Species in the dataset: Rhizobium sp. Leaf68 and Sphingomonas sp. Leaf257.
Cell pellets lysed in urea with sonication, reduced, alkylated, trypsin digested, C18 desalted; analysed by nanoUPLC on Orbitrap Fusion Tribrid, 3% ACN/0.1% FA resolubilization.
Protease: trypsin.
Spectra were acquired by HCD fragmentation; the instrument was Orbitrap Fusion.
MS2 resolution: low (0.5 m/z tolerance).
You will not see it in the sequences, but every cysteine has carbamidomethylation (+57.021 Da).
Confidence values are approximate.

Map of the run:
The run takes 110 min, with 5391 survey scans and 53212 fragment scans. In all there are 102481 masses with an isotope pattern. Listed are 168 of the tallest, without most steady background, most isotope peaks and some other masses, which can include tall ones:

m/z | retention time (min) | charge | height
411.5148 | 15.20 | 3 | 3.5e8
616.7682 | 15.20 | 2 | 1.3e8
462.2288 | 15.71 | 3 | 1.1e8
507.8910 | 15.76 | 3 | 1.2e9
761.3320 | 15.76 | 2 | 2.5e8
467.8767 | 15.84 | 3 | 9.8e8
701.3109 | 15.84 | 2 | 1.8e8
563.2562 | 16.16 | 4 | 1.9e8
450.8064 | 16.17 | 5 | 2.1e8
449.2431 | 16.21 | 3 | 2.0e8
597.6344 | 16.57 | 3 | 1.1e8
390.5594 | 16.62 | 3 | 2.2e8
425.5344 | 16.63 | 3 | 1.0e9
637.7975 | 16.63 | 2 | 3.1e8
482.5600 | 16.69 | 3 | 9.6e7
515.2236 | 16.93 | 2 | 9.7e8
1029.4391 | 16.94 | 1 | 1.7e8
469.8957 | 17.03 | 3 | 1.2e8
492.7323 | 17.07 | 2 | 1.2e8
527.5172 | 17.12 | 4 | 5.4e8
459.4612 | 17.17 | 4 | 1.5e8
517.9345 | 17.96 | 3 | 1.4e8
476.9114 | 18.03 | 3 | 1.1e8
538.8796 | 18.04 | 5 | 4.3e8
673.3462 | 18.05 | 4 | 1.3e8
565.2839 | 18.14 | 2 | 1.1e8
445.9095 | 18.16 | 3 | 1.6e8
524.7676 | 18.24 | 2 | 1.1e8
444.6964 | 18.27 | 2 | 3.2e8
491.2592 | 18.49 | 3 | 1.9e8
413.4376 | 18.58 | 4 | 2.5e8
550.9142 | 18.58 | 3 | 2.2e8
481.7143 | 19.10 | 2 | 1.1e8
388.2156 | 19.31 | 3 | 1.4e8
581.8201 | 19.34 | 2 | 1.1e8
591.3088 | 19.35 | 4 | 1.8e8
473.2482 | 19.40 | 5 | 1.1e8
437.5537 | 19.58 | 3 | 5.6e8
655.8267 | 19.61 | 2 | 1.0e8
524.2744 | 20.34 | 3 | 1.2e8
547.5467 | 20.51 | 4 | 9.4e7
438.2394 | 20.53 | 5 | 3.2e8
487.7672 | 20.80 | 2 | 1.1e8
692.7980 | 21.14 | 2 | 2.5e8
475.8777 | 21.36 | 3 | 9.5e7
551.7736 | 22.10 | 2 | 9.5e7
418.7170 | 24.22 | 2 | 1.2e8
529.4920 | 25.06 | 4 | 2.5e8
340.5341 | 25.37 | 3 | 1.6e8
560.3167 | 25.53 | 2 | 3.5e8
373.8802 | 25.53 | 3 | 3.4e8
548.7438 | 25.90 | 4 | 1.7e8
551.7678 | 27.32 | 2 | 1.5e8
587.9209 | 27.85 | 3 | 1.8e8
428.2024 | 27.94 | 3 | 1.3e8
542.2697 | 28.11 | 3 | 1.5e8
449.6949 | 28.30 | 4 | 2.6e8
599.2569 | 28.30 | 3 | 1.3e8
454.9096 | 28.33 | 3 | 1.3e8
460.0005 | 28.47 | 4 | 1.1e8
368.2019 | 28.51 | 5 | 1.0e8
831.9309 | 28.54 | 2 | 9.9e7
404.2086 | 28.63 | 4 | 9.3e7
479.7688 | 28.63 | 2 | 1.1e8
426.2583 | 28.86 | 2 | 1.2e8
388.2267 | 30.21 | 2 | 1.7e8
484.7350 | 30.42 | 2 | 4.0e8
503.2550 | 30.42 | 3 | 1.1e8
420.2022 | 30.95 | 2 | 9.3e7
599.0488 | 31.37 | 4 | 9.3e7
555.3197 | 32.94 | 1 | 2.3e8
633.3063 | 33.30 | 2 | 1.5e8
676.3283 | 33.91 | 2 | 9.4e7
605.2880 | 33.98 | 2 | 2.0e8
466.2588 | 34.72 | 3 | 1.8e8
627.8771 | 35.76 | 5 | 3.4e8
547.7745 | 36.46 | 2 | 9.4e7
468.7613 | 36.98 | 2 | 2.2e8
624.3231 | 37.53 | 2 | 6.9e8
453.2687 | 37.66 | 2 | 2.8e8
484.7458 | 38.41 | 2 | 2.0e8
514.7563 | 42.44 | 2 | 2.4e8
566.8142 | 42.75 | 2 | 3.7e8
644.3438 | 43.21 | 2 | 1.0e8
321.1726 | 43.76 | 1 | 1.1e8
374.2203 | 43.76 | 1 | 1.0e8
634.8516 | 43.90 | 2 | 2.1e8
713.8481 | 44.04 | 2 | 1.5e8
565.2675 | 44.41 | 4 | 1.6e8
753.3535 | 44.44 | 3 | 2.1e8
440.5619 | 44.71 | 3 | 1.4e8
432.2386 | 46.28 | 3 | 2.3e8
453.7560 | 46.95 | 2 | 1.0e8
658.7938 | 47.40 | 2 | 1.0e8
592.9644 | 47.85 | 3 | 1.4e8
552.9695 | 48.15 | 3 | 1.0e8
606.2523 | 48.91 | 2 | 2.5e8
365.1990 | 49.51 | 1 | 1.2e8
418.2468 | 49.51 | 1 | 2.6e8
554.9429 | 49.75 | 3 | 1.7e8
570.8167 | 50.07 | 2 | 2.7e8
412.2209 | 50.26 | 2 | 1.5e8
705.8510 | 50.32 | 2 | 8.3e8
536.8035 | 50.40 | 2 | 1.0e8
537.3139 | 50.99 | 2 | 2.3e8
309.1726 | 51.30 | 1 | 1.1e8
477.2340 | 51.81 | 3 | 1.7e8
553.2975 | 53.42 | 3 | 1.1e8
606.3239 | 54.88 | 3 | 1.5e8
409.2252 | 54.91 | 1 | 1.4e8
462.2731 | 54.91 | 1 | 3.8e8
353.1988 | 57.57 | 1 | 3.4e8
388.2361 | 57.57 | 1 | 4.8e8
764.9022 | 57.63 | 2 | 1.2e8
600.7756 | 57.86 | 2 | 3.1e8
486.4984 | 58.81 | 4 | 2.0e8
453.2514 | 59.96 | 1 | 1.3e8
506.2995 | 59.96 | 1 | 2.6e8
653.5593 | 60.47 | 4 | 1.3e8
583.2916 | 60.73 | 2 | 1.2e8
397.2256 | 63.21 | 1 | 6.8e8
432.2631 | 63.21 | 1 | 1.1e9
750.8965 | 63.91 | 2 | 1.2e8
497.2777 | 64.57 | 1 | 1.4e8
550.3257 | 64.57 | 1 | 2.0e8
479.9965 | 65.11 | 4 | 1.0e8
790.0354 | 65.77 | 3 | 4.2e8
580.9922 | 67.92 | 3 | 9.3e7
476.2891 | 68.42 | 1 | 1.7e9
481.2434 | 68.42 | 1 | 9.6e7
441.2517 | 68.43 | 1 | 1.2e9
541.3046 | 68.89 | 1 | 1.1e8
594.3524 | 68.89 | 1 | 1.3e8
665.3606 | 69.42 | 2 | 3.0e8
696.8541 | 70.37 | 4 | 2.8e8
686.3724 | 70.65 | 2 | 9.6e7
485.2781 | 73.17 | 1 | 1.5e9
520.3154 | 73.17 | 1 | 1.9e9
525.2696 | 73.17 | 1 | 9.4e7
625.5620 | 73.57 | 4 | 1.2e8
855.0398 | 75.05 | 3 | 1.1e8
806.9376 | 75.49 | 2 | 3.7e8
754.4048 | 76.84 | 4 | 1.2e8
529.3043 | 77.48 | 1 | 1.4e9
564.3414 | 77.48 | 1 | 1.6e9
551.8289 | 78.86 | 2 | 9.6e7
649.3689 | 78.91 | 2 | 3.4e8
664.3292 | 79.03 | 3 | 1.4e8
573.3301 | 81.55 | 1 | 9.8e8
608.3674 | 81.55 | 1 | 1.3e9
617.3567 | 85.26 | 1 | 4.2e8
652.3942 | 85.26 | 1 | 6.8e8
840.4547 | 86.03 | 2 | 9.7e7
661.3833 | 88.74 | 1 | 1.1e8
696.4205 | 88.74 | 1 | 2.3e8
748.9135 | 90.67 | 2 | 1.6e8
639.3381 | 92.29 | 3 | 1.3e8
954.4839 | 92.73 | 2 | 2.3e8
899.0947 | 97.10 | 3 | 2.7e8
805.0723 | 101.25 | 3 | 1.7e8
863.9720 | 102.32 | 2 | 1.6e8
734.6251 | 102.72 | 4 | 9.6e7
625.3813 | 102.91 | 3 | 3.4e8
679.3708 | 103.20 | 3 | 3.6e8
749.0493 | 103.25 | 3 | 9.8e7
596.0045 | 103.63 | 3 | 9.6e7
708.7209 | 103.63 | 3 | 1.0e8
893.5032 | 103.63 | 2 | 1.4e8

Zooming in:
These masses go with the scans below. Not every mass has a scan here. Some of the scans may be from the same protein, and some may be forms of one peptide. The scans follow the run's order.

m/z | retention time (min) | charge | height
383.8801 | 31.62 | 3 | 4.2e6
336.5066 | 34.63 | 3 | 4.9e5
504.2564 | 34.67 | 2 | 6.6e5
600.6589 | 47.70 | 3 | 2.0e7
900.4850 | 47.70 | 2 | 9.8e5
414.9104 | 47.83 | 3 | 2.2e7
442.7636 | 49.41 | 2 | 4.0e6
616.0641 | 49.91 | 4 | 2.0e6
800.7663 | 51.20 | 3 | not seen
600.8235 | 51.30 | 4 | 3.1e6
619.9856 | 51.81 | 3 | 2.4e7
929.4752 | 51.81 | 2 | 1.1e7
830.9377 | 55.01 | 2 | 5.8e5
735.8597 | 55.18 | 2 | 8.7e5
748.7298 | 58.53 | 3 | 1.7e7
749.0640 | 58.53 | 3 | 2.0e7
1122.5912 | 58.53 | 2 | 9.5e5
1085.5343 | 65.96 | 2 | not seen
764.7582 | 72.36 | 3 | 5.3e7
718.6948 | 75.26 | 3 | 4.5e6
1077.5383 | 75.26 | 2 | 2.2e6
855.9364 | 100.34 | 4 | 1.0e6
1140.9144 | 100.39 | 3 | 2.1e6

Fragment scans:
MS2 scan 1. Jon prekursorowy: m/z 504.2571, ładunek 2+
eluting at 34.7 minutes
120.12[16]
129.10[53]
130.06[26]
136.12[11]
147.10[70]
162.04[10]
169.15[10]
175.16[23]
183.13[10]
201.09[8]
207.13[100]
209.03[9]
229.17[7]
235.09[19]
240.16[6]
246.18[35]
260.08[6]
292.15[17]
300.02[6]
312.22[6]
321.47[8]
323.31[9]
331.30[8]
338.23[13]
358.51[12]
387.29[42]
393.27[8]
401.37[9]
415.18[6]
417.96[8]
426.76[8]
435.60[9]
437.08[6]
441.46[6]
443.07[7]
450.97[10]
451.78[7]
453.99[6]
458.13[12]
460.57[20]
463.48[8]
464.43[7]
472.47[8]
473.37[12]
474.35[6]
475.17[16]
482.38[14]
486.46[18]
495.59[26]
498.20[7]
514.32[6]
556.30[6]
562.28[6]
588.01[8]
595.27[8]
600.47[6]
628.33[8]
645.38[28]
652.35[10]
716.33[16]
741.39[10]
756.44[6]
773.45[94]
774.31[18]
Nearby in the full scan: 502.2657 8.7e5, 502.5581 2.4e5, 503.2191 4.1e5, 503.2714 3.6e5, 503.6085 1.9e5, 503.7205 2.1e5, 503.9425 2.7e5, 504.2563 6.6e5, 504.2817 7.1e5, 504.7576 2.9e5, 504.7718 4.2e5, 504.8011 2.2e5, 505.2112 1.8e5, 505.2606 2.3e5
Marked peaks: 207.13 [a2]; 773.45 [y7]; 387.29 [y7(2+)]; 645.38 [y5]; 175.16 [y1]; 235.09 [b2]; 774.31 [y7 isotope]; 292.15 [b3]; 120.12 [imm. F]; 475.17 [y3]; 716.33 [y6]; 338.23 [y2]; 136.12 [imm. Y]; 652.35 [b7-18]; 323.31 [y5(2+)]; 628.33 [y5-17]; 756.44 [y7-17]
Potential peptides:
#1 SFGAGLHYR - 99%
From: Trehalose 6-phosphate phosphatase (NS258_12590, A0A147J6Z6, Sphingomonas sanguinis)

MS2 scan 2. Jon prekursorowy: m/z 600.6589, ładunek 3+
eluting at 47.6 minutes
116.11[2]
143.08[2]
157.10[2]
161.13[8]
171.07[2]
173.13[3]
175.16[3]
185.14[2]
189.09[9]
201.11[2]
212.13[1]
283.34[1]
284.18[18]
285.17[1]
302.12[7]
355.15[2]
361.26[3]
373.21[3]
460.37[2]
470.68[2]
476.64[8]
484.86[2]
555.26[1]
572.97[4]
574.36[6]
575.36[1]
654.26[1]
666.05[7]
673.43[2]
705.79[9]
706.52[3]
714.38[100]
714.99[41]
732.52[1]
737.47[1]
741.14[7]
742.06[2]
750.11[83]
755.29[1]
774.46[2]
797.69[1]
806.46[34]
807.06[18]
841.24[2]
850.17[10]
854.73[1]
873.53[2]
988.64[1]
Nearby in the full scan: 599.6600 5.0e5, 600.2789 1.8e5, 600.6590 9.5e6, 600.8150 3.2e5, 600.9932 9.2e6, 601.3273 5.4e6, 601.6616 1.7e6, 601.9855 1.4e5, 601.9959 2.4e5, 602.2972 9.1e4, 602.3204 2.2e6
Marked peaks: 714.38 [y13(2+)]; 750.11 [y14(2+)]; 806.46 [y15(2+)]; 284.18 [b3-18]; 850.17 [y16(2+)]; 189.09 [b2]; 705.79 [y13-17(2+) or y13-18(2+)]; 161.13 [a2]; 476.64 [y13(3+)]; 741.14 [y14-18(2+)]; 302.12 [b3]; 666.05 [y12(2+)]; 574.36 [y5]; 572.97 [y10(2+)]; 373.21 [b4]; 175.16 [y1]; 361.26 [y3]; 774.46 [y7]; 873.53 [y8]; 575.36 [y5 isotope]
Potential peptides:
#1 TSIAPGERDVTVNVSVR - 99%
From: SIMPL domain-containing protein (N4G62_02700, A0ABU5LLZ0, Sphingomonas sanguinis)

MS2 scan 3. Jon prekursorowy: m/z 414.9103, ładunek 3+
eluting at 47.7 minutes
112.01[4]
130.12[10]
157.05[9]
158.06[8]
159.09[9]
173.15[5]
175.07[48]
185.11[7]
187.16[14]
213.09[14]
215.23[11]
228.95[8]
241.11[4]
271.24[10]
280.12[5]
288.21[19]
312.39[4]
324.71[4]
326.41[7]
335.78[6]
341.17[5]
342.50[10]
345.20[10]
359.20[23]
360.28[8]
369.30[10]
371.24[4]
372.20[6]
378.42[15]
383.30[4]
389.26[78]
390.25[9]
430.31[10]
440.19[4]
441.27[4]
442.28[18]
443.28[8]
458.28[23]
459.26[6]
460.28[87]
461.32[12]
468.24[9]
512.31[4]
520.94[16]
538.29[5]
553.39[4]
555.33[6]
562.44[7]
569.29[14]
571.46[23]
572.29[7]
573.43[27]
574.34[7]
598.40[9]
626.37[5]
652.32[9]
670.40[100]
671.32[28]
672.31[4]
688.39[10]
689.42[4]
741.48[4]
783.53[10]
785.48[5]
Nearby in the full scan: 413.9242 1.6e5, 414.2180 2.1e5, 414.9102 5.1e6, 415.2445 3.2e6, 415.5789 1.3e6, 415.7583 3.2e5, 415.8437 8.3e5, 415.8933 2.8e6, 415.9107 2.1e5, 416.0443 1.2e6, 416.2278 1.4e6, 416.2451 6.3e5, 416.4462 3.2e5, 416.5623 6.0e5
Marked peaks: 670.40 [b6]; 460.28 [y4]; 389.26 [y3]; 175.07 [y1 or a2]; 671.32 [b6 isotope]; 573.43 [y5]; 458.28 [b4]; 571.46 [y10(2+)]; 359.20 [b3]; 288.21 [y2]; 442.28 [y4-18]; 520.94 [y9(2+)]; 461.32 [y4 isotope]; 783.53 [b7]; 430.31 [a4]; 688.39 [y6]; 345.20 [y6(2+)]; 652.32 [b6-18]; 390.25 [y3 isotope]; 360.28 [b3 isotope]; 185.11 [b2-18]; 574.34 [y5 isotope]; 372.20 [y3-17]; 555.33 [b5]; 459.26 [b4 isotope]; 341.17 [b3-18]; 538.29 [b5-17]; 785.48 [y7]; 371.24 [y3-18]; 689.42 [y6 isotope]; 441.27 [b4-17]
Potential peptides:
#1 TTRVPDLATIR - 70%
#2 TTRVPDIATIR - 25%
Mass alone cannot separate the I and L versions.
From: SIMPL domain-containing protein (N4G62_02700, A0ABU5LLZ0, Sphingomonas sanguinis)

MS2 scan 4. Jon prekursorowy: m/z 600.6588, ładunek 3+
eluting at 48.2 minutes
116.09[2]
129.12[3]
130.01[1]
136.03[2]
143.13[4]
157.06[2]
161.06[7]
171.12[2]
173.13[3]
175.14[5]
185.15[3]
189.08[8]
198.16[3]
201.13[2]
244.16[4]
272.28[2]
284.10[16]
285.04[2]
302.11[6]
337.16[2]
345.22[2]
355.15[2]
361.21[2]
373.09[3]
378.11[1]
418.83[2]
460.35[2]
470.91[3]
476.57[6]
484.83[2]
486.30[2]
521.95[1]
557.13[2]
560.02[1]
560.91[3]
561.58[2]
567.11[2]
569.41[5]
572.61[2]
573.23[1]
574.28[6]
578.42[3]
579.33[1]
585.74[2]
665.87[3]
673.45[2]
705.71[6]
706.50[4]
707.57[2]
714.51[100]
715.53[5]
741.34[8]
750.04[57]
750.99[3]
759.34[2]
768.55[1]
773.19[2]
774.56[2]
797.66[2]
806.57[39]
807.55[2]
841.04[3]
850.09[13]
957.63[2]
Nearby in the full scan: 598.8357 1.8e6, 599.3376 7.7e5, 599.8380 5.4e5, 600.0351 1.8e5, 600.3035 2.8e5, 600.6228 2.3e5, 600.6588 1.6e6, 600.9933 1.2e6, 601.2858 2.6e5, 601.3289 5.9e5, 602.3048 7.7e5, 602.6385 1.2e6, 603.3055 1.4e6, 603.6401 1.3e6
The same precursor as scan 2. Recurring here: scan 2's b4, y1, y5, y12(2+), y13(2+), y14(2+), y15(2+) and y16(2+).
Marked peaks: 714.51 [y13(2+)]; 750.04 [y14(2+)]; 806.57 [y15(2+)]; 284.10 [b3-18]; 850.09 [y16(2+)]; 189.08 [b2]; 161.06 [a2]; 302.11 [b3]; 574.28 [y5]; 175.14 [y1]; 373.09 [b4]; 665.87 [y12(2+)]; 157.06 [y1-18]; 345.22 [a4]; 355.15 [b4-18]; 460.35 [y4]
Potential peptides:
#1 TSIAPGERDVTVNVSVR - 99%
From: SIMPL domain-containing protein (N4G62_02700, A0ABU5LLZ0, Sphingomonas sanguinis)

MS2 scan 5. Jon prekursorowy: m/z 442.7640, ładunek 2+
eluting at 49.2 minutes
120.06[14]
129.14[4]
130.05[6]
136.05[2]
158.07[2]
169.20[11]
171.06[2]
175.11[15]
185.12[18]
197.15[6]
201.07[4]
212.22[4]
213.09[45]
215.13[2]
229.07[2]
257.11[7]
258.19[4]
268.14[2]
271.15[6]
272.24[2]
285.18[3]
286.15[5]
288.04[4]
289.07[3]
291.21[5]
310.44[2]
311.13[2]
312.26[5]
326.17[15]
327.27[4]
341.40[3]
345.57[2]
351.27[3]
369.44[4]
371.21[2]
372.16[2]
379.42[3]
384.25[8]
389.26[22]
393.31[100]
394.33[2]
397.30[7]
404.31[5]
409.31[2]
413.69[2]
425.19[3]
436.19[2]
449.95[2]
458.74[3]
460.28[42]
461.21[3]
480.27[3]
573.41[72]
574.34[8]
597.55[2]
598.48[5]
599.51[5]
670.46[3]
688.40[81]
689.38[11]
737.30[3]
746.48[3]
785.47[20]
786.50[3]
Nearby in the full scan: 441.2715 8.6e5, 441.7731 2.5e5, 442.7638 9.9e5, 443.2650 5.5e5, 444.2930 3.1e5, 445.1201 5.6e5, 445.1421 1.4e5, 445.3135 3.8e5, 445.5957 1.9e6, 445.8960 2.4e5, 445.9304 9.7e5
Marked peaks: 393.31 [y7(2+)]; 688.40 [y6]; 573.41 [y5]; 460.28 [y4]; 389.26 [y3]; 785.47 [y7]; 175.11 [y1]; 169.20 [a2]; 689.38 [y6 isotope]; 384.25 [y7-18(2+)]; 574.34 [y5 isotope]; 397.30 [a4]; 197.15 [b2]; 271.15 [y2-17]; 312.26 [b3]; 461.21 [y4 isotope]; 670.46 [y6-18]; 786.50 [y7 isotope]; 425.19 [b4]; 158.07 [y1-17]; 371.21 [y3-18]
Potential peptides:
#1 VPDLATIR - 70%
#2 VPDIATIR - 25%
Mass alone cannot separate the I and L versions.
From: SIMPL domain-containing protein (N4G62_02700, A0ABU5LLZ0, Sphingomonas sanguinis)

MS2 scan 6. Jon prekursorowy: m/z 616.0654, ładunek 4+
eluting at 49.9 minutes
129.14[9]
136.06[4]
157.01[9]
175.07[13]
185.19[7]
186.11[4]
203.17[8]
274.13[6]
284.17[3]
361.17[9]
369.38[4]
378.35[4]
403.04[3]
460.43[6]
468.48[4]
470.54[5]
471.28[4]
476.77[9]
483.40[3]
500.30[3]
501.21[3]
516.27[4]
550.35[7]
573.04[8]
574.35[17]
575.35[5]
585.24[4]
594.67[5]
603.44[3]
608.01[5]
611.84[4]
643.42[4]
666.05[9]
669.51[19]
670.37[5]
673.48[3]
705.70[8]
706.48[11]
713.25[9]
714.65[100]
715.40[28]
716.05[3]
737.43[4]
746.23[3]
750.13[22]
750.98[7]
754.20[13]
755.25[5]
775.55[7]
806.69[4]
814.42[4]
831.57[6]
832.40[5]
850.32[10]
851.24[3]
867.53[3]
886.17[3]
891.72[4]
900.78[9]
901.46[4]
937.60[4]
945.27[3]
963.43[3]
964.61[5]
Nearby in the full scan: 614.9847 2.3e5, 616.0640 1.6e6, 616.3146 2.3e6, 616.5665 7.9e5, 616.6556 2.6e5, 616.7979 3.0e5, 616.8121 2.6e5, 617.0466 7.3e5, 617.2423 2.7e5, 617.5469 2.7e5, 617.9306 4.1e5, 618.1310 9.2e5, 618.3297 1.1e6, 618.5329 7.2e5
Relative to scan 2, this peptide measures about 661.28 Da heavier. Shared peaks include scan 2's y1, y3, y5, y10(2+), y12(2+), y13(2+), y13(3+) and y14(2+). Moved by the same mass: scan 2's b2 to 850.32 (b8 here), b3 to 963.43 (b9 here).
Marked peaks: 714.65 [y13(2+)]; 750.13 [y14(2+)]; 574.35 [y5]; 175.07 [y1]; 850.32 [b8]; 900.78 [y17(2+)]; 361.17 [y3]; 666.05 [y12(2+)]; 157.01 [y1-18]; 476.77 [y13(3+)]; 203.17 [b2 or b4(2+)]; 573.04 [y10(2+)]; 460.43 [y4]; 575.35 [y5 isotope]; 964.61 [y18(2+)]; 737.43 [b14(2+)]; 673.48 [y6]; 851.24 [b8 isotope]; 963.43 [b9]
Potential peptides:
#1 SDAMEKTSIAPGERDVTVNVSVR - 99%
From: SIMPL domain-containing protein (N4G62_02700, A0ABU5LLZ0, Sphingomonas sanguinis)

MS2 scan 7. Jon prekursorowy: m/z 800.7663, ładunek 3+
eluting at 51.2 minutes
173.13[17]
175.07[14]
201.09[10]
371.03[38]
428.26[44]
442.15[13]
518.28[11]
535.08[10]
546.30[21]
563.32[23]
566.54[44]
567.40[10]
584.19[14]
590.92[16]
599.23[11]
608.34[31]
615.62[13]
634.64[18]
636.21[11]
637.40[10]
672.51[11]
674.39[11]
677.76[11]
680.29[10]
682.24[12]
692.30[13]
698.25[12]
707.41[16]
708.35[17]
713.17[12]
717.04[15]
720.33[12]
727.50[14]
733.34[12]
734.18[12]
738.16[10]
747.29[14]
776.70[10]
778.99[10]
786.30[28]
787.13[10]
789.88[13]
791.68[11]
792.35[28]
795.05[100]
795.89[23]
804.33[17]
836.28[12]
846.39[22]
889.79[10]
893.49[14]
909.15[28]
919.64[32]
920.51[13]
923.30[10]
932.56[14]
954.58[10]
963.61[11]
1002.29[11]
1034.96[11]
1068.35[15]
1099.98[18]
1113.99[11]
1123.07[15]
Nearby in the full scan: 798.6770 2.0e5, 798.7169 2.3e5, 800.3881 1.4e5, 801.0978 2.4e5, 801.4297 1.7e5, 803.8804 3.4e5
Marked peaks: 795.05 [parent-18(3+)]; 566.54 [y9(2+)]; 428.26 [b8(2+)]; 371.03 [b7(2+)]; 919.64 [b17(2+)]; 786.30 [y6-18]; 909.15 [y15(2+)]; 563.32 [y4]; 634.64 [b12(2+)]; 804.33 [y6]; 717.04 [y12(2+)]; 584.19 [b6]; 932.56 [y7]; 175.07 [y1]; 1002.29 [y17(2+)]; 599.23 [b11(2+)]; 787.13 [y6-18 isotope]
Potential peptides:
#1 RAGIADRDIQTATVQLQPQYR - 99%
From: SIMPL domain-containing protein (N4G62_02700, A0ABU5LLZ0, Sphingomonas sanguinis)

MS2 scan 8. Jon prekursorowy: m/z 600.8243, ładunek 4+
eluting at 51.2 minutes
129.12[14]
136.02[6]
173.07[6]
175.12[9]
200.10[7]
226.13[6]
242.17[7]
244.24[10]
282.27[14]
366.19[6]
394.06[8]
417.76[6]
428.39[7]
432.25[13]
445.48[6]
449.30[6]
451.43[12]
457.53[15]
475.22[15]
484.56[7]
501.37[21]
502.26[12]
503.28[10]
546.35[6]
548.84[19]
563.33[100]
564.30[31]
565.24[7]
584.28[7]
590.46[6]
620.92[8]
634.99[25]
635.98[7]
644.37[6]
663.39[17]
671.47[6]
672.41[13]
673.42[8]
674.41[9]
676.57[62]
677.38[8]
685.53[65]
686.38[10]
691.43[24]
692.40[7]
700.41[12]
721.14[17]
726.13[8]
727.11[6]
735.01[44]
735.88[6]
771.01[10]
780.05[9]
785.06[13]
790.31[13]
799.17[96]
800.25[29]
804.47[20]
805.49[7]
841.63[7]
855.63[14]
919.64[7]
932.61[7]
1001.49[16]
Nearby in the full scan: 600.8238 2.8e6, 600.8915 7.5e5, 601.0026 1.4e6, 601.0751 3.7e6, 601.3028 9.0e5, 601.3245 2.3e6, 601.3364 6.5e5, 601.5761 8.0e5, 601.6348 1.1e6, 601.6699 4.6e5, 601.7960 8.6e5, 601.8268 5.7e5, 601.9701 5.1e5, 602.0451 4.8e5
Same neutral mass as scan 7, at another charge and at about the same time. Recurring here: that scan's b6, b8(2+), b12(2+), b17(2+), y1, y4, y6 and y7.
Marked peaks: 563.33 [y4]; 799.17 [b15(2+)]; 685.53 [b13(2+)]; 676.57 [b13-18(2+)]; 735.01 [b14(2+)]; 564.30 [y4 isotope]; 634.99 [b12(2+)]; 691.43 [y5]; 804.47 [y6]; 548.84 [b10(2+)]; 457.53 [b13(3+)]; 282.27 [y4(2+)]; 855.63 [b16(2+) or b8]; 129.12 [a1]; 451.43 [b5-18 or b13-18(3+)]; 674.41 [y5-17]; 175.12 [y1]; 919.64 [b17(2+)]; 932.61 [y7]; 584.28 [b6]; 692.40 [y5 isotope]; 805.49 [y6 isotope]; 428.39 [b8(2+)]; 590.46 [b11-18(2+)]; 449.30 [y3-17]; 546.35 [y4-17]; 136.02 [imm. Y]
Potential peptides:
#1 RAGIADRDIQTATVQLQPQYR - 99%
From: SIMPL domain-containing protein (N4G62_02700, A0ABU5LLZ0, Sphingomonas sanguinis)

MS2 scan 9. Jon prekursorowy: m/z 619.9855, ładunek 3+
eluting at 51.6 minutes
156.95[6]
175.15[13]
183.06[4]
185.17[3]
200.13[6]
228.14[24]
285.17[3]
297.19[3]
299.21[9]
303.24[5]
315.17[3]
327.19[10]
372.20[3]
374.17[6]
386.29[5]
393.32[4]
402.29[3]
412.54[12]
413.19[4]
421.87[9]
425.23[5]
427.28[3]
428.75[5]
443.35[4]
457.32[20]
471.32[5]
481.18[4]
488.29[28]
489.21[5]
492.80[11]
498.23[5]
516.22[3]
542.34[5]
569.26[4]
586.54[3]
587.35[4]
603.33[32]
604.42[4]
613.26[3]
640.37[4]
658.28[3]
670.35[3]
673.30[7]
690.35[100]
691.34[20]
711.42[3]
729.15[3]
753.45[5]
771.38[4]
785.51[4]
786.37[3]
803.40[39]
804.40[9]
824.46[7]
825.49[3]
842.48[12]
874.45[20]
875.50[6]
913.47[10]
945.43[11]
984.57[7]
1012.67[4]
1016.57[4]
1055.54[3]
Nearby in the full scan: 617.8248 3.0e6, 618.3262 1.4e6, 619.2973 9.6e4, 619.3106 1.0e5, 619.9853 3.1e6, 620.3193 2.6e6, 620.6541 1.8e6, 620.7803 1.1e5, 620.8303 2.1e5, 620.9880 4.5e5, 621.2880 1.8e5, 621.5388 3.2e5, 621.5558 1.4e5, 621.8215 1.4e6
Marked peaks: 690.35 [y6]; 803.40 [y7]; 603.33 [y5]; 488.29 [y4]; 228.14 [b3]; 874.45 [y8]; 457.32 [b11(2+)]; 691.34 [y6 isotope]; 175.15 [y1]; 842.48 [b10]; 945.43 [y9]; 492.80 [b12(2+)]; 913.47 [b11]; 327.19 [b4]; 421.87 [b10(2+)]; 299.21 [a4]; 804.40 [y7 isotope]; 824.46 [b10-18]; 673.30 [y6-17]; 984.57 [b12]; 200.13 [a3]; 875.50 [y8 isotope]; 374.17 [y3]; 303.24 [y2]; 753.45 [b9-18]; 489.21 [y4 isotope]; 542.34 [b6]; 1016.57 [y10]; 604.42 [y5 isotope]; 771.38 [b9]; 1055.54 [b13]; 670.35 [b8]; 285.17 [y2-18]; 825.49 [b10-18 isotope]
Potential peptides:
#1 AGVVSQGATAAAALSDNAQR - 99%
From: SIMPL domain-containing protein (N4G62_02700, A0ABU5LLZ0, Sphingomonas sanguinis)

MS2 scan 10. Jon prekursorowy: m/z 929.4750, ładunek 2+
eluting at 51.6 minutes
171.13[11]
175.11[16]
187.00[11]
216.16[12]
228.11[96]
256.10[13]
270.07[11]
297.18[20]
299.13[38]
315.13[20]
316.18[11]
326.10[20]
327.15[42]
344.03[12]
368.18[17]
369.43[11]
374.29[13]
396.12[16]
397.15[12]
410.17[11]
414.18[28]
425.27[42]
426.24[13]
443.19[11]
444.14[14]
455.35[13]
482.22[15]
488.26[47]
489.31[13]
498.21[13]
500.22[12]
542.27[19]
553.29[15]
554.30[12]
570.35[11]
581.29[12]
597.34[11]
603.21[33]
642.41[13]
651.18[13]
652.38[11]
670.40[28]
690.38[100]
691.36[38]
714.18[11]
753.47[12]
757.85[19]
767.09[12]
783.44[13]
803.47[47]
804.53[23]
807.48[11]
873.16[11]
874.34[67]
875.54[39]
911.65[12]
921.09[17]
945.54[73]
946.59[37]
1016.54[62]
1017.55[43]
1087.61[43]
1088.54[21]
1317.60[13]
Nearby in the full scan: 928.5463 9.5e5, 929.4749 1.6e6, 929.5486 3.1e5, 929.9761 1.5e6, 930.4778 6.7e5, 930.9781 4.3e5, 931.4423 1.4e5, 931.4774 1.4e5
The same neutral mass as scan 9, at another charge and at about the same time. Shared peaks include scan 9's y3, y4, y5, y6, y7, y8, y9 and y10.
Marked peaks: 690.38 [y6]; 228.11 [b3]; 945.54 [y9]; 874.34 [y8]; 1016.54 [y10]; 488.26 [y4]; 803.47 [y7]; 1017.55 [y10 isotope]; 1087.61 [y11]; 327.15 [b4]; 691.36 [y6 isotope]; 299.13 [a4]; 946.59 [y9 isotope]; 603.21 [y5]; 670.40 [b8]; 414.18 [b5]; 804.53 [y7 isotope]; 1088.54 [y11 isotope]; 542.27 [b6]; 396.12 [b5-18]; 175.11 [y1]; 642.41 [a8]; 489.31 [y4 isotope]; 374.29 [y3]; 581.29 [b7-18]; 753.47 [b9-18]
Potential peptides:
#1 AGVVSQGATAAAALSDNAQR - 99%
From: SIMPL domain-containing protein (N4G62_02700, A0ABU5LLZ0, Sphingomonas sanguinis)

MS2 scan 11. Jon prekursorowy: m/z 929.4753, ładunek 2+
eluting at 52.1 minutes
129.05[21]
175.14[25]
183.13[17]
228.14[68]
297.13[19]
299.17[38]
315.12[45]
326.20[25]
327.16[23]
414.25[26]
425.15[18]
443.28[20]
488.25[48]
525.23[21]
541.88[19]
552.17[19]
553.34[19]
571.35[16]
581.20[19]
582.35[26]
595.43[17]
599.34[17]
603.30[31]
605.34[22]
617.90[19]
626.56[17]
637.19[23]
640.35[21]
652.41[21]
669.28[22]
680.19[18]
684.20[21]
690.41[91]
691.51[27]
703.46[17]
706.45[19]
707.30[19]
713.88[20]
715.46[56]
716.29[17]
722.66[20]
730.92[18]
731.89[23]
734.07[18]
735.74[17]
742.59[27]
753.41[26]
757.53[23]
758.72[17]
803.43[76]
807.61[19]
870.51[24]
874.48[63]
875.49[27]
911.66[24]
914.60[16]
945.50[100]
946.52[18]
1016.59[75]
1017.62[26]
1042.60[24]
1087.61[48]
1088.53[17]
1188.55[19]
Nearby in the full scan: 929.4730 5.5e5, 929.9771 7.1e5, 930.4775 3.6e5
Same precursor as scan 10 and at about the same time. Recurring here: scan 10's y4, y5, y6, y7, y8, y9, y10 and y11.
Marked peaks: 945.50 [y9]; 690.41 [y6]; 803.43 [y7]; 1016.59 [y10]; 228.14 [b3]; 874.48 [y8]; 1087.61 [y11]; 488.25 [y4]; 603.30 [y5]; 875.49 [y8 isotope]; 691.51 [y6 isotope]; 1017.62 [y10 isotope]; 582.35 [b7-17]; 753.41 [b9-18]; 414.25 [b5]; 175.14 [y1]; 525.23 [b6-17]; 652.41 [b8-18]; 129.05 [b2]; 1188.55 [y12]; 946.52 [y9 isotope]; 599.34 [b7]; 1088.53 [y11 isotope]; 571.35 [a7]
Potential peptides:
#1 AGVVSQGATAAAALSDNAQR - 99%
From: SIMPL domain-containing protein (N4G62_02700, A0ABU5LLZ0, Sphingomonas sanguinis)

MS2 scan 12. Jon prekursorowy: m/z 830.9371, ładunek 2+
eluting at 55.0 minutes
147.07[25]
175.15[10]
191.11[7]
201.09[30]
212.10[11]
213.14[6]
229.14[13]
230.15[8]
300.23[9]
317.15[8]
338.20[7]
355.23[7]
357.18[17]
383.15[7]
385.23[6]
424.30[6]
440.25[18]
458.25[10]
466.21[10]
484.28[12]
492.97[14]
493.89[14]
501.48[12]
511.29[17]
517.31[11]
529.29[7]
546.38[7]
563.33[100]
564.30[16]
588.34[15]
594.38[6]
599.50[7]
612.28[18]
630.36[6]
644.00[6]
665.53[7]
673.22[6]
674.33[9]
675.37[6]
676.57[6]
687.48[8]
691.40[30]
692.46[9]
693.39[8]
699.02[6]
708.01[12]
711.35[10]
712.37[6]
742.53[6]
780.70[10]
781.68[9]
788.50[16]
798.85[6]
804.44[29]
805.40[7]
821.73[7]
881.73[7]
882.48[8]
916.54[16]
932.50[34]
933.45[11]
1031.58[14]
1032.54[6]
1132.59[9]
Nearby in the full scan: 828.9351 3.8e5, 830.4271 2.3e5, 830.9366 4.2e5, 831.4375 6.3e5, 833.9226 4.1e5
Relative to scan 8, the neutral mass is about 739.41 Da lighter. Shared peaks include scan 8's y1, y4, y5, y6 and y7.
Marked peaks: 563.33 [y4]; 932.50 [y7]; 201.09 [a2]; 691.40 [y5]; 804.44 [y6]; 612.28 [b6-18]; 440.25 [b4-18]; 511.29 [b5-18]; 357.18 [b3]; 564.30 [y4 isotope]; 1031.58 [y8]; 229.14 [b2]; 708.01 [y12-18(2+)]; 212.10 [b2-17]; 933.45 [y7 isotope]; 458.25 [b4]; 175.15 [y1]; 711.35 [b7-18]; 466.21 [y3]; 674.33 [y5-17]; 692.46 [y5 isotope]; 1132.59 [y9]; 529.29 [b5]; 805.40 [y6 isotope]; 546.38 [y4-17]; 338.20 [y2]; 630.36 [b6]; 1032.54 [y8 isotope]
Potential peptides:
#1 DIQTATVQLQPQYR - 99%
From: SIMPL domain-containing protein (N4G62_02700, A0ABU5LLZ0, Sphingomonas sanguinis)

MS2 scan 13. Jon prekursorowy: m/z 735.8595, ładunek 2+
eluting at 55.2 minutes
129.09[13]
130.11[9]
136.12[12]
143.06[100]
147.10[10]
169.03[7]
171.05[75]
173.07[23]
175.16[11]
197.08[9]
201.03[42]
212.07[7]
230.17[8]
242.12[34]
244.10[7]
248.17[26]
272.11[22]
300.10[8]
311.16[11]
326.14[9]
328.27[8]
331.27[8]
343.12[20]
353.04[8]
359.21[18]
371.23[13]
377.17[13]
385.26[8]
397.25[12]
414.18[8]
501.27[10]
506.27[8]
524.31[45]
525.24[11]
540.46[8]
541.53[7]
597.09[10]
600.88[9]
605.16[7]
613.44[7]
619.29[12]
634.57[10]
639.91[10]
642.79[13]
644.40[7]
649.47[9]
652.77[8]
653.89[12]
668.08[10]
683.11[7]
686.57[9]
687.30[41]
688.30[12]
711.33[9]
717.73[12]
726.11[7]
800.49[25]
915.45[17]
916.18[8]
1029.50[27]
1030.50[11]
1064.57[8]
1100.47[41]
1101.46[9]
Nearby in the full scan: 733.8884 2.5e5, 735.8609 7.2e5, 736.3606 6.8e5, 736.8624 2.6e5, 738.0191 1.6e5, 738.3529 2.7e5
Marked peaks: 143.06 [a2]; 171.05 [b2]; 524.31 [y4]; 1100.47 [y9]; 687.30 [y5]; 242.12 [b3]; 1029.50 [y8]; 248.17 [y2]; 800.49 [y6]; 343.12 [a4]; 359.21 [y3-18]; 915.45 [y7]; 371.23 [b4]; 377.17 [y3]; 129.09 [y1-18]; 136.12 [imm. Y]; 688.30 [y5 isotope]; 525.24 [y4 isotope]; 1030.50 [y8 isotope]; 147.10 [y1]; 1101.46 [y9 isotope]; 506.27 [y4-18 or y8-18(2+)]; 230.17 [y2-18]; 414.18 [a5]; 353.04 [b4-18]
Potential peptides:
#1 AVAEANDLYFETK - 99%
From: Trehalose 6-phosphate phosphatase (NS258_12590, A0A147J6Z6, Sphingomonas sanguinis)

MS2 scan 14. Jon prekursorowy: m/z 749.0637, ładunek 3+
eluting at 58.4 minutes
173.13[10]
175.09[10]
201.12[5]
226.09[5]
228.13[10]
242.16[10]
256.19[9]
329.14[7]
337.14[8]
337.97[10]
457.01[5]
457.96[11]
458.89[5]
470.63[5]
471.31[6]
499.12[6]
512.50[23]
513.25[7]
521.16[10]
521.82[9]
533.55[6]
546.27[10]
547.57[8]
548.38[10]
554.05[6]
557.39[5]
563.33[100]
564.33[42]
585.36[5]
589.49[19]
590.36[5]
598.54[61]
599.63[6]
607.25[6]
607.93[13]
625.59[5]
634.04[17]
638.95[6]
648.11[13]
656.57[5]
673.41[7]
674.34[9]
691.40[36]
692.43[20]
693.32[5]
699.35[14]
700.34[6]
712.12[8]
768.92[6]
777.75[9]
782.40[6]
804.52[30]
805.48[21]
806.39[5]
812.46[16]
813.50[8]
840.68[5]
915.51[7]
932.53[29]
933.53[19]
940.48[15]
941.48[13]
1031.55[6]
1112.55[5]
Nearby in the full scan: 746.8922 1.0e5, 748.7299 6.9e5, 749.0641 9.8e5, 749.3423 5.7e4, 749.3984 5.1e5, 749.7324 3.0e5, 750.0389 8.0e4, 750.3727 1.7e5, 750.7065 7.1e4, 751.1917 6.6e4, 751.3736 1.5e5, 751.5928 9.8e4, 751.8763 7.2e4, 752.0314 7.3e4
Marked peaks: 563.33 [y4]; 598.54 [b12-18(2+)]; 564.33 [y4 isotope]; 691.40 [y5]; 804.52 [y6]; 932.53 [y7]; 512.50 [b10-18(2+)]; 692.43 [y5 isotope]; 933.53 [y7 isotope]; 812.46 [b8]; 940.48 [b9]; 699.35 [b7]; 648.11 [b13-18(2+)]; 242.16 [b3]; 546.27 [y4-17]; 521.16 [b10(2+)]; 175.09 [y1]; 674.34 [y5-17]; 777.75 [b15(2+)]; 813.50 [b8 isotope]; 712.12 [b14-18(2+)]; 673.41 [y5-18]; 915.51 [y7-17]; 607.25 [b12(2+)]; 1031.55 [y8]; 700.34 [b7 isotope]; 1112.55 [b11]
Potential peptides:
#1 AGIADRDIQTATVQLQPQYR selected as M+1 - 99%
From: SIMPL domain-containing protein (N4G62_02700, A0ABU5LLZ0, Sphingomonas sanguinis)

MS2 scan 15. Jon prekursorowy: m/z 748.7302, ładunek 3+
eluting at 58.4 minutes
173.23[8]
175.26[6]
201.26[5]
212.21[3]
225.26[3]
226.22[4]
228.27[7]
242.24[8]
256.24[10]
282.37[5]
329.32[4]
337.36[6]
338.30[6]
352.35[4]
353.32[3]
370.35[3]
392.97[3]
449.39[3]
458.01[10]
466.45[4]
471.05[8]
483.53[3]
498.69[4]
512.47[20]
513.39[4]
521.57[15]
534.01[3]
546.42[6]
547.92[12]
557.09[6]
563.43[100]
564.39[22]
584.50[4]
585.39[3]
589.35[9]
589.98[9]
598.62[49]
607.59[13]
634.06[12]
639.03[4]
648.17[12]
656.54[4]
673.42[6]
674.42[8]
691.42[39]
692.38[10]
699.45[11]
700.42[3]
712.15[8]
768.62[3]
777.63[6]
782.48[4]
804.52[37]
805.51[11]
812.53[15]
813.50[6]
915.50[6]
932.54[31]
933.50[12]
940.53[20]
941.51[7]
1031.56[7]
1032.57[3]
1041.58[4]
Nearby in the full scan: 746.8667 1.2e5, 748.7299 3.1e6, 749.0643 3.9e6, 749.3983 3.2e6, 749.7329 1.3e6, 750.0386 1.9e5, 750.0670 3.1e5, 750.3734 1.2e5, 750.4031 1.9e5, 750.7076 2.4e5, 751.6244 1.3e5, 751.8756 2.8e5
Relative to scan 8, this peptide measures about 156.10 Da lighter. Recurring here: scan 8's y1, y4, y4(2+), y5, y6 and y7. Moved by the same mass, divided by the ion's charge: that scan's b10(2+) to 471.05 (b9(2+) here), b12(2+) to 557.09 (b11(2+) here), b13(2+) to 607.59 (b12(2+) here).
Marked peaks: 563.43 [y4]; 598.62 [b12-18(2+)]; 691.42 [y5]; 804.52 [y6]; 932.54 [y7]; 564.39 [y4 isotope]; 512.47 [b10-18(2+)]; 940.53 [b9]; 521.57 [b10(2+)]; 812.53 [b8]; 607.59 [b12(2+)]; 547.92 [b11-18(2+)]; 933.50 [y7 isotope]; 648.17 [b13-18(2+)]; 699.45 [b7]; 805.51 [y6 isotope]; 692.38 [y5 isotope]; 471.05 [b9(2+)]; 242.24 [b3]; 712.15 [b14-18(2+)]; 674.42 [y5-17]; 941.51 [b9 isotope]; 1031.56 [y8]; 175.26 [y1]; 557.09 [b11(2+)]; 777.63 [b15(2+)]; 915.50 [y7-17]; 673.42 [y5-18]; 813.50 [b8 isotope]; 282.37 [y4(2+)]; 584.50 [b6]; 1041.58 [b10]; 466.45 [y3]; 1032.57 [y8 isotope]; 700.42 [b7 isotope]
Potential peptides:
#1 AGIADRDIQTATVQLQPQYR - 99%
From: SIMPL domain-containing protein (N4G62_02700, A0ABU5LLZ0, Sphingomonas sanguinis)

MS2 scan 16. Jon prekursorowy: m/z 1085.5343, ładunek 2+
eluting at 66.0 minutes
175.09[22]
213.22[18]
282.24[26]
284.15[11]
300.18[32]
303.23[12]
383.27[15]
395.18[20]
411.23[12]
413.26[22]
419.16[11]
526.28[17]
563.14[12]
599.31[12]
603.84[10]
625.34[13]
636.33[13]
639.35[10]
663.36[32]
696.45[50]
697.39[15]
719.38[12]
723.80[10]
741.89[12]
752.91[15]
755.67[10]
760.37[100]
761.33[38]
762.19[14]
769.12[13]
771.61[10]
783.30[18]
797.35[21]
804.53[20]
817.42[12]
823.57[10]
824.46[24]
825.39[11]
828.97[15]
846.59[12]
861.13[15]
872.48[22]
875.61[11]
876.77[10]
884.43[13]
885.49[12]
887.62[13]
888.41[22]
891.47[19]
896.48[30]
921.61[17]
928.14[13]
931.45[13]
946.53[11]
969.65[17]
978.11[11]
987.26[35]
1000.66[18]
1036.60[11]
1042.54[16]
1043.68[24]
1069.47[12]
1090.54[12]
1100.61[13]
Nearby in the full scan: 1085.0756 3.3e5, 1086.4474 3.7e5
Marked peaks: 760.37 [y6]; 761.33 [y6 isotope]; 300.18 [b3]; 663.36 [y5]; 282.24 [b3-18]; 175.09 [y1]; 888.41 [y7]; 413.26 [b4]; 797.35 [b8-17]; 395.18 [b4-18]; 213.22 [b2]; 1042.54 [y9]; 828.97 [y16(2+)]; 625.34 [b6-18]; 885.49 [b9]; 419.16 [y3]
Potential peptides:
#1 IVSITENGADAGGPQPPM(ox)MLR - 70%
#2 IVSITENGADAGGPQPPM(ox)MIR - 25%
Mass alone cannot separate the I and L versions.
From: SIMPL domain-containing protein (N4G62_02700, A0ABU5LLZ0, Sphingomonas sanguinis)

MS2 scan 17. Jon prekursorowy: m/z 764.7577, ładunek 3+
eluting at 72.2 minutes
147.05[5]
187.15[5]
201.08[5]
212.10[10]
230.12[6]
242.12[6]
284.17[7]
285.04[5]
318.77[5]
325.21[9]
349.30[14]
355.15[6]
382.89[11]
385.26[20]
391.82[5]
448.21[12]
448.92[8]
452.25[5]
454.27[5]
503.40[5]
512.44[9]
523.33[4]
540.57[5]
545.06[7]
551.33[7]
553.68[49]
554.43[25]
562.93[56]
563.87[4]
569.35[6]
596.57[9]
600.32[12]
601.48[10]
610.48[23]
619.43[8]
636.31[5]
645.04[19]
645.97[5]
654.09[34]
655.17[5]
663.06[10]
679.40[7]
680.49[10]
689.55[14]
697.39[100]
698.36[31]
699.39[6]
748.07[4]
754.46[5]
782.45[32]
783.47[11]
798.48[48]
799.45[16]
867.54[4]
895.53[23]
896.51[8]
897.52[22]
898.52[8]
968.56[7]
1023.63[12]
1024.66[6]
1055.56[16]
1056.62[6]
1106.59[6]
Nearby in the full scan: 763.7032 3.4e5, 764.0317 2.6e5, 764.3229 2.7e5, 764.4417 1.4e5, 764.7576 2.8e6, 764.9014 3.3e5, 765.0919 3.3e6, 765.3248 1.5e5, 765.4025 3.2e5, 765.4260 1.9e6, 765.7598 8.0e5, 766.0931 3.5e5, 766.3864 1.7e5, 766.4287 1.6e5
Marked peaks: nothing assigned
Potential peptides: no confident match

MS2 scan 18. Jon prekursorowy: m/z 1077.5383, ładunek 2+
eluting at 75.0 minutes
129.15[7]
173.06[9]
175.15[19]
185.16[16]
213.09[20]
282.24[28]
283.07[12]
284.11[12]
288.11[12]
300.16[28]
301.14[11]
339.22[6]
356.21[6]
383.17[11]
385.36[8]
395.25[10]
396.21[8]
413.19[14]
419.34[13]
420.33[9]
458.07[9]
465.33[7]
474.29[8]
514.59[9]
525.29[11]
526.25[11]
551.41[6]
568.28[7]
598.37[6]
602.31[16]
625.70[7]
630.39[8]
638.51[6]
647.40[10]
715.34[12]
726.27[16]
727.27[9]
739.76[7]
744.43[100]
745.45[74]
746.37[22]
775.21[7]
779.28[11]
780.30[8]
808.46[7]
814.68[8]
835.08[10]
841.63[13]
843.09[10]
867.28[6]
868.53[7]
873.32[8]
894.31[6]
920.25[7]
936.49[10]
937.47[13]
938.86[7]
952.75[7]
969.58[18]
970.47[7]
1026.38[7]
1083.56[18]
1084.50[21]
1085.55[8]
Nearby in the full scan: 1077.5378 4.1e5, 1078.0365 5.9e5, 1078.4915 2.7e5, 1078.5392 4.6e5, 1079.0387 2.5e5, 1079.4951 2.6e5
Marked peaks: 744.43 [y6]; 282.24 [b3-18]; 300.16 [b3]; 213.09 [b2]; 175.15 [y1]; 969.58 [y8]; 1083.56 [y10]; 726.27 [y6-18]; 185.16 [a2]; 413.19 [b4]; 419.34 [y3]; 288.11 [y2]; 647.40 [y5]; 395.25 [b4-18]; 727.27 [y6-18 isotope]; 814.68 [b8]; 630.39 [y5-17]; 385.36 [a4]; 970.47 [y8 isotope]; 868.53 [b9-17]; 1026.38 [y9]; 867.28 [b9-18]
Potential peptides:
#1 IVSITENGADAGGPQPPMMLR - 70%
#2 IVSITENGADAGGPQPPMMIR - 25%
Mass alone cannot separate the I and L versions.
From: SIMPL domain-containing protein (N4G62_02700, A0ABU5LLZ0, Sphingomonas sanguinis)

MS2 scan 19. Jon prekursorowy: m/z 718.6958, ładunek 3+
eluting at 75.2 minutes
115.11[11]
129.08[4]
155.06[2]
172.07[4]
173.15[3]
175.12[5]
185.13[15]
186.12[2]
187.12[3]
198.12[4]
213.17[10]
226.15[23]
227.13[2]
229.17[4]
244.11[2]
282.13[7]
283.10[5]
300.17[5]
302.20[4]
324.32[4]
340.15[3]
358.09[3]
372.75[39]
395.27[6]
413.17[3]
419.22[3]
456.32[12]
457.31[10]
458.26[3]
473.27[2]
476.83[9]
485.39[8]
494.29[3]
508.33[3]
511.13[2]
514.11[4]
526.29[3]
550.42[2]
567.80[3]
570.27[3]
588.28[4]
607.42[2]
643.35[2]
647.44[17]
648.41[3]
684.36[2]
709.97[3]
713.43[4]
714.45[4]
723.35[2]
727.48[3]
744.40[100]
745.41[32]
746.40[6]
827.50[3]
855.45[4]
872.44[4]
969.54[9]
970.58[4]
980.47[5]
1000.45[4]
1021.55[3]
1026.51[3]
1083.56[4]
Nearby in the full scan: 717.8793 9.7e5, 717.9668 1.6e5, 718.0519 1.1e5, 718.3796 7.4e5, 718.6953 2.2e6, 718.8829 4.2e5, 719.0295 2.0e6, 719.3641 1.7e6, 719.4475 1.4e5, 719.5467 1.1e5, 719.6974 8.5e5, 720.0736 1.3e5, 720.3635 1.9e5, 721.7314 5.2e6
Marked peaks: 744.40 [y6]; 372.75 [y6(2+)]; 745.41 [y6 isotope]; 647.44 [y5]; 185.13 [a2]; 213.17 [b2]; 969.54 [y8]; 485.39 [y8(2+)]; 395.27 [b4-18]; 175.12 [y1]; 300.17 [b3]; 970.58 [y8 isotope]; 855.45 [y7-17]; 1083.56 [y10]; 872.44 [y7]; 1000.45 [b10]; 648.41 [y5 isotope]; 419.22 [y3]; 1026.51 [y9]; 643.35 [b6]; 550.42 [y4]
Potential peptides:
#1 IVSITENGADAGGPQPPMMLR - 70%
#2 IVSITENGADAGGPQPPMMIR - 25%
Mass alone cannot separate the I and L versions.
From: SIMPL domain-containing protein (N4G62_02700, A0ABU5LLZ0, Sphingomonas sanguinis)

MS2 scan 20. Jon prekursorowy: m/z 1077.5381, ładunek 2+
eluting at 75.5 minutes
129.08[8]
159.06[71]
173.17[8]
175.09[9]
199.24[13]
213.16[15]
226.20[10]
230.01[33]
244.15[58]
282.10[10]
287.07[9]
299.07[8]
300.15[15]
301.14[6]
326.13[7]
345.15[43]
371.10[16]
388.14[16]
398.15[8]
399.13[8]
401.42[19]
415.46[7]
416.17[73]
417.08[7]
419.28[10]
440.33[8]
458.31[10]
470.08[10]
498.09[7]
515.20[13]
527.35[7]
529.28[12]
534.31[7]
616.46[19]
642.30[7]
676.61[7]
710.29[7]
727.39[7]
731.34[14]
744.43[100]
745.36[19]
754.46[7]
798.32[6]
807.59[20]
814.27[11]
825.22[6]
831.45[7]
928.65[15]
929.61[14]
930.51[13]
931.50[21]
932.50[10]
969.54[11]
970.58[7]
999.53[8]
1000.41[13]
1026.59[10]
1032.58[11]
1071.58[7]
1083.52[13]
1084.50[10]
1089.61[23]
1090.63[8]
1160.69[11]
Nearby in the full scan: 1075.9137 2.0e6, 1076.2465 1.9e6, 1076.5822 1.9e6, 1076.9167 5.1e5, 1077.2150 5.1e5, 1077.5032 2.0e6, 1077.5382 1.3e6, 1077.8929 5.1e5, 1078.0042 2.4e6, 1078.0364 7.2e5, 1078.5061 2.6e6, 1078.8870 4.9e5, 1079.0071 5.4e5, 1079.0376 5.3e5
Marked peaks: 744.43 [y6]; 745.36 [y6 isotope]; 300.15 [b3]; 213.16 [b2]; 1083.52 [y10]; 1000.41 [b10]; 814.27 [b8]; 969.54 [y8]; 282.10 [b3-18]; 1026.59 [y9]; 1084.50 [y10 isotope]; 419.28 [y3]; 175.09 [y1]; 970.58 [y8 isotope]; 727.39 [y6-17]; 1071.58 [b11]
Potential peptides:
#1 IVSITENGADAGGPQPPMMLR - 70%
#2 IVSITENGADAGGPQPPMMIR - 25%
Mass alone cannot separate the I and L versions.
From: SIMPL domain-containing protein (N4G62_02700, A0ABU5LLZ0, Sphingomonas sanguinis)

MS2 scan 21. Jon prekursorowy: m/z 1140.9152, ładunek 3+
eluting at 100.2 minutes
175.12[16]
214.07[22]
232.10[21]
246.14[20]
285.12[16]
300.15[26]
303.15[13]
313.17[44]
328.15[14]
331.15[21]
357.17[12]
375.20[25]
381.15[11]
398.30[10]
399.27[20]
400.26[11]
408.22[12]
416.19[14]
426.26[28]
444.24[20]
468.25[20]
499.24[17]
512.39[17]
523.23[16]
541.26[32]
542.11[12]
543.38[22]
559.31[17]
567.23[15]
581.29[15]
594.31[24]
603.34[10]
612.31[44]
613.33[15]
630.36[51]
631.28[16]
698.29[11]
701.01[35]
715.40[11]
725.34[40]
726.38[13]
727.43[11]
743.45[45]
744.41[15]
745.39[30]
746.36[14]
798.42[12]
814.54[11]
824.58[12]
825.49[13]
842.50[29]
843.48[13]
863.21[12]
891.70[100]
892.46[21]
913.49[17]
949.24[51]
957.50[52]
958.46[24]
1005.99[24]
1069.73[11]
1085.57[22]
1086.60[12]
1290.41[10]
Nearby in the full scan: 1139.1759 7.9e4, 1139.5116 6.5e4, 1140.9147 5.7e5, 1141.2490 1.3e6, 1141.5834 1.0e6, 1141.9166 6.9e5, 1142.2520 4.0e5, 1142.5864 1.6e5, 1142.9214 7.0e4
Marked peaks: 891.70 [y17(2+)]; 957.50 [y9]; 630.36 [b7]; 949.24 [y18(2+)]; 743.45 [b8]; 313.17 [b4-18]; 612.31 [b7-18]; 725.34 [b8-18]; 701.01 [y13(2+)]; 541.26 [b6-18]; 745.39 [y7]; 842.50 [b9]; 426.26 [b5-18]; 375.20 [y3]; 1005.99 [y19(2+)]; 958.46 [y9 isotope]; 1085.57 [y10]; 214.07 [b3-18]; 543.38 [y10(2+)]; 232.10 [b3]; 331.15 [b4]; 444.24 [b5]; 246.14 [y2]; 559.31 [b6]; 913.49 [b10]; 175.12 [y1]; 631.28 [b7 isotope]; 744.41 [b8 isotope]; 613.33 [b7-18 isotope]; 746.36 [y7 isotope]; 726.38 [b8-18 isotope]; 843.48 [b9 isotope]; 303.15 [a4]; 357.17 [y3-18]; 542.11 [b6-18 isotope]; 1086.60 [y10 isotope]; 715.40 [a8]; 1069.73 [y20(2+)]; 814.54 [y15(2+) or a9]; 1290.41 [y25(2+)]; 603.34 [y5]
Potential peptides:
#1 SGSVLDALVAQGANQIDGPNLSIDKPDAALDEAR - 99%
From: SIMPL domain-containing protein (N4G62_02700, A0ABU5LLZ0, Sphingomonas sanguinis)

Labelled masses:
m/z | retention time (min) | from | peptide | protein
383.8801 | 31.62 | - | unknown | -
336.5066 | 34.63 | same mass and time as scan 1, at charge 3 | SFGAGLHYR | Trehalose 6-phosphate phosphatase (A0A147J6Z6)
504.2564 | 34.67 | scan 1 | SFGAGLHYR | Trehalose 6-phosphate phosphatase (A0A147J6Z6)
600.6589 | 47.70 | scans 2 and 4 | TSIAPGERDVTVNVSVR | SIMPL domain-containing protein (A0ABU5LLZ0)
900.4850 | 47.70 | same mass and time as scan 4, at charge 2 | TSIAPGERDVTVNVSVR | SIMPL domain-containing protein (A0ABU5LLZ0)
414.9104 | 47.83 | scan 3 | TTRVPDLATIR (I or L uncertain) | SIMPL domain-containing protein (A0ABU5LLZ0)
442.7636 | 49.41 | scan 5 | VPDLATIR (I or L uncertain) | SIMPL domain-containing protein (A0ABU5LLZ0)
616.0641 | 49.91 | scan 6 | SDAMEKTSIAPGERDVTVNVSVR | SIMPL domain-containing protein (A0ABU5LLZ0)
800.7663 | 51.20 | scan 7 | RAGIADRDIQTATVQLQPQYR | SIMPL domain-containing protein (A0ABU5LLZ0)
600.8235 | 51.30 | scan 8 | RAGIADRDIQTATVQLQPQYR | SIMPL domain-containing protein (A0ABU5LLZ0)
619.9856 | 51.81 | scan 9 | AGVVSQGATAAAALSDNAQR | SIMPL domain-containing protein (A0ABU5LLZ0)
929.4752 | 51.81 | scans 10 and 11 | AGVVSQGATAAAALSDNAQR | SIMPL domain-containing protein (A0ABU5LLZ0)
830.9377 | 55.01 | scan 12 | DIQTATVQLQPQYR | SIMPL domain-containing protein (A0ABU5LLZ0)
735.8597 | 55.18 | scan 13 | AVAEANDLYFETK | Trehalose 6-phosphate phosphatase (A0A147J6Z6)
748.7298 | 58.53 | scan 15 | AGIADRDIQTATVQLQPQYR | SIMPL domain-containing protein (A0ABU5LLZ0)
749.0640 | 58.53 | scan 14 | AGIADRDIQTATVQLQPQYR selected as M+1 | SIMPL domain-containing protein (A0ABU5LLZ0)
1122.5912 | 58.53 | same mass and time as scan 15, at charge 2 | AGIADRDIQTATVQLQPQYR | SIMPL domain-containing protein (A0ABU5LLZ0)
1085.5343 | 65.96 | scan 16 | IVSITENGADAGGPQPPM(ox)MLR (I or L uncertain) | SIMPL domain-containing protein (A0ABU5LLZ0)
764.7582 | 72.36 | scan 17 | unknown | -
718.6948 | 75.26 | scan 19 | IVSITENGADAGGPQPPMMLR (I or L uncertain) | SIMPL domain-containing protein (A0ABU5LLZ0)
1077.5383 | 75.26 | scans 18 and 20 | IVSITENGADAGGPQPPMMLR (I or L uncertain) | SIMPL domain-containing protein (A0ABU5LLZ0)
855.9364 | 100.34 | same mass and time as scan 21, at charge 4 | SGSVLDALVAQGANQIDGPNLSIDKPDAALDEAR | SIMPL domain-containing protein (A0ABU5LLZ0)
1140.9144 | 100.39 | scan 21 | SGSVLDALVAQGANQIDGPNLSIDKPDAALDEAR | SIMPL domain-containing protein (A0ABU5LLZ0)

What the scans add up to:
- Scans 1 and 13: 2 peptides of Trehalose 6-phosphate phosphatase (NS258_12590, A0A147J6Z6, Sphingomonas sanguinis). These scans cover residues 118-139 of its 252 residues.
- Scans 2, 3, 4, 5, 6, 7, 8, 9, 10, 11, 12, 14, 15, 16, 18, 19, 20 and 21: 10 peptides of SIMPL domain-containing protein (N4G62_02700, A0ABU5LLZ0, Sphingomonas sanguinis). These scans cover residues 51-81, 91-111, 139-172, 197-217 and 223-245 of its 249 residues.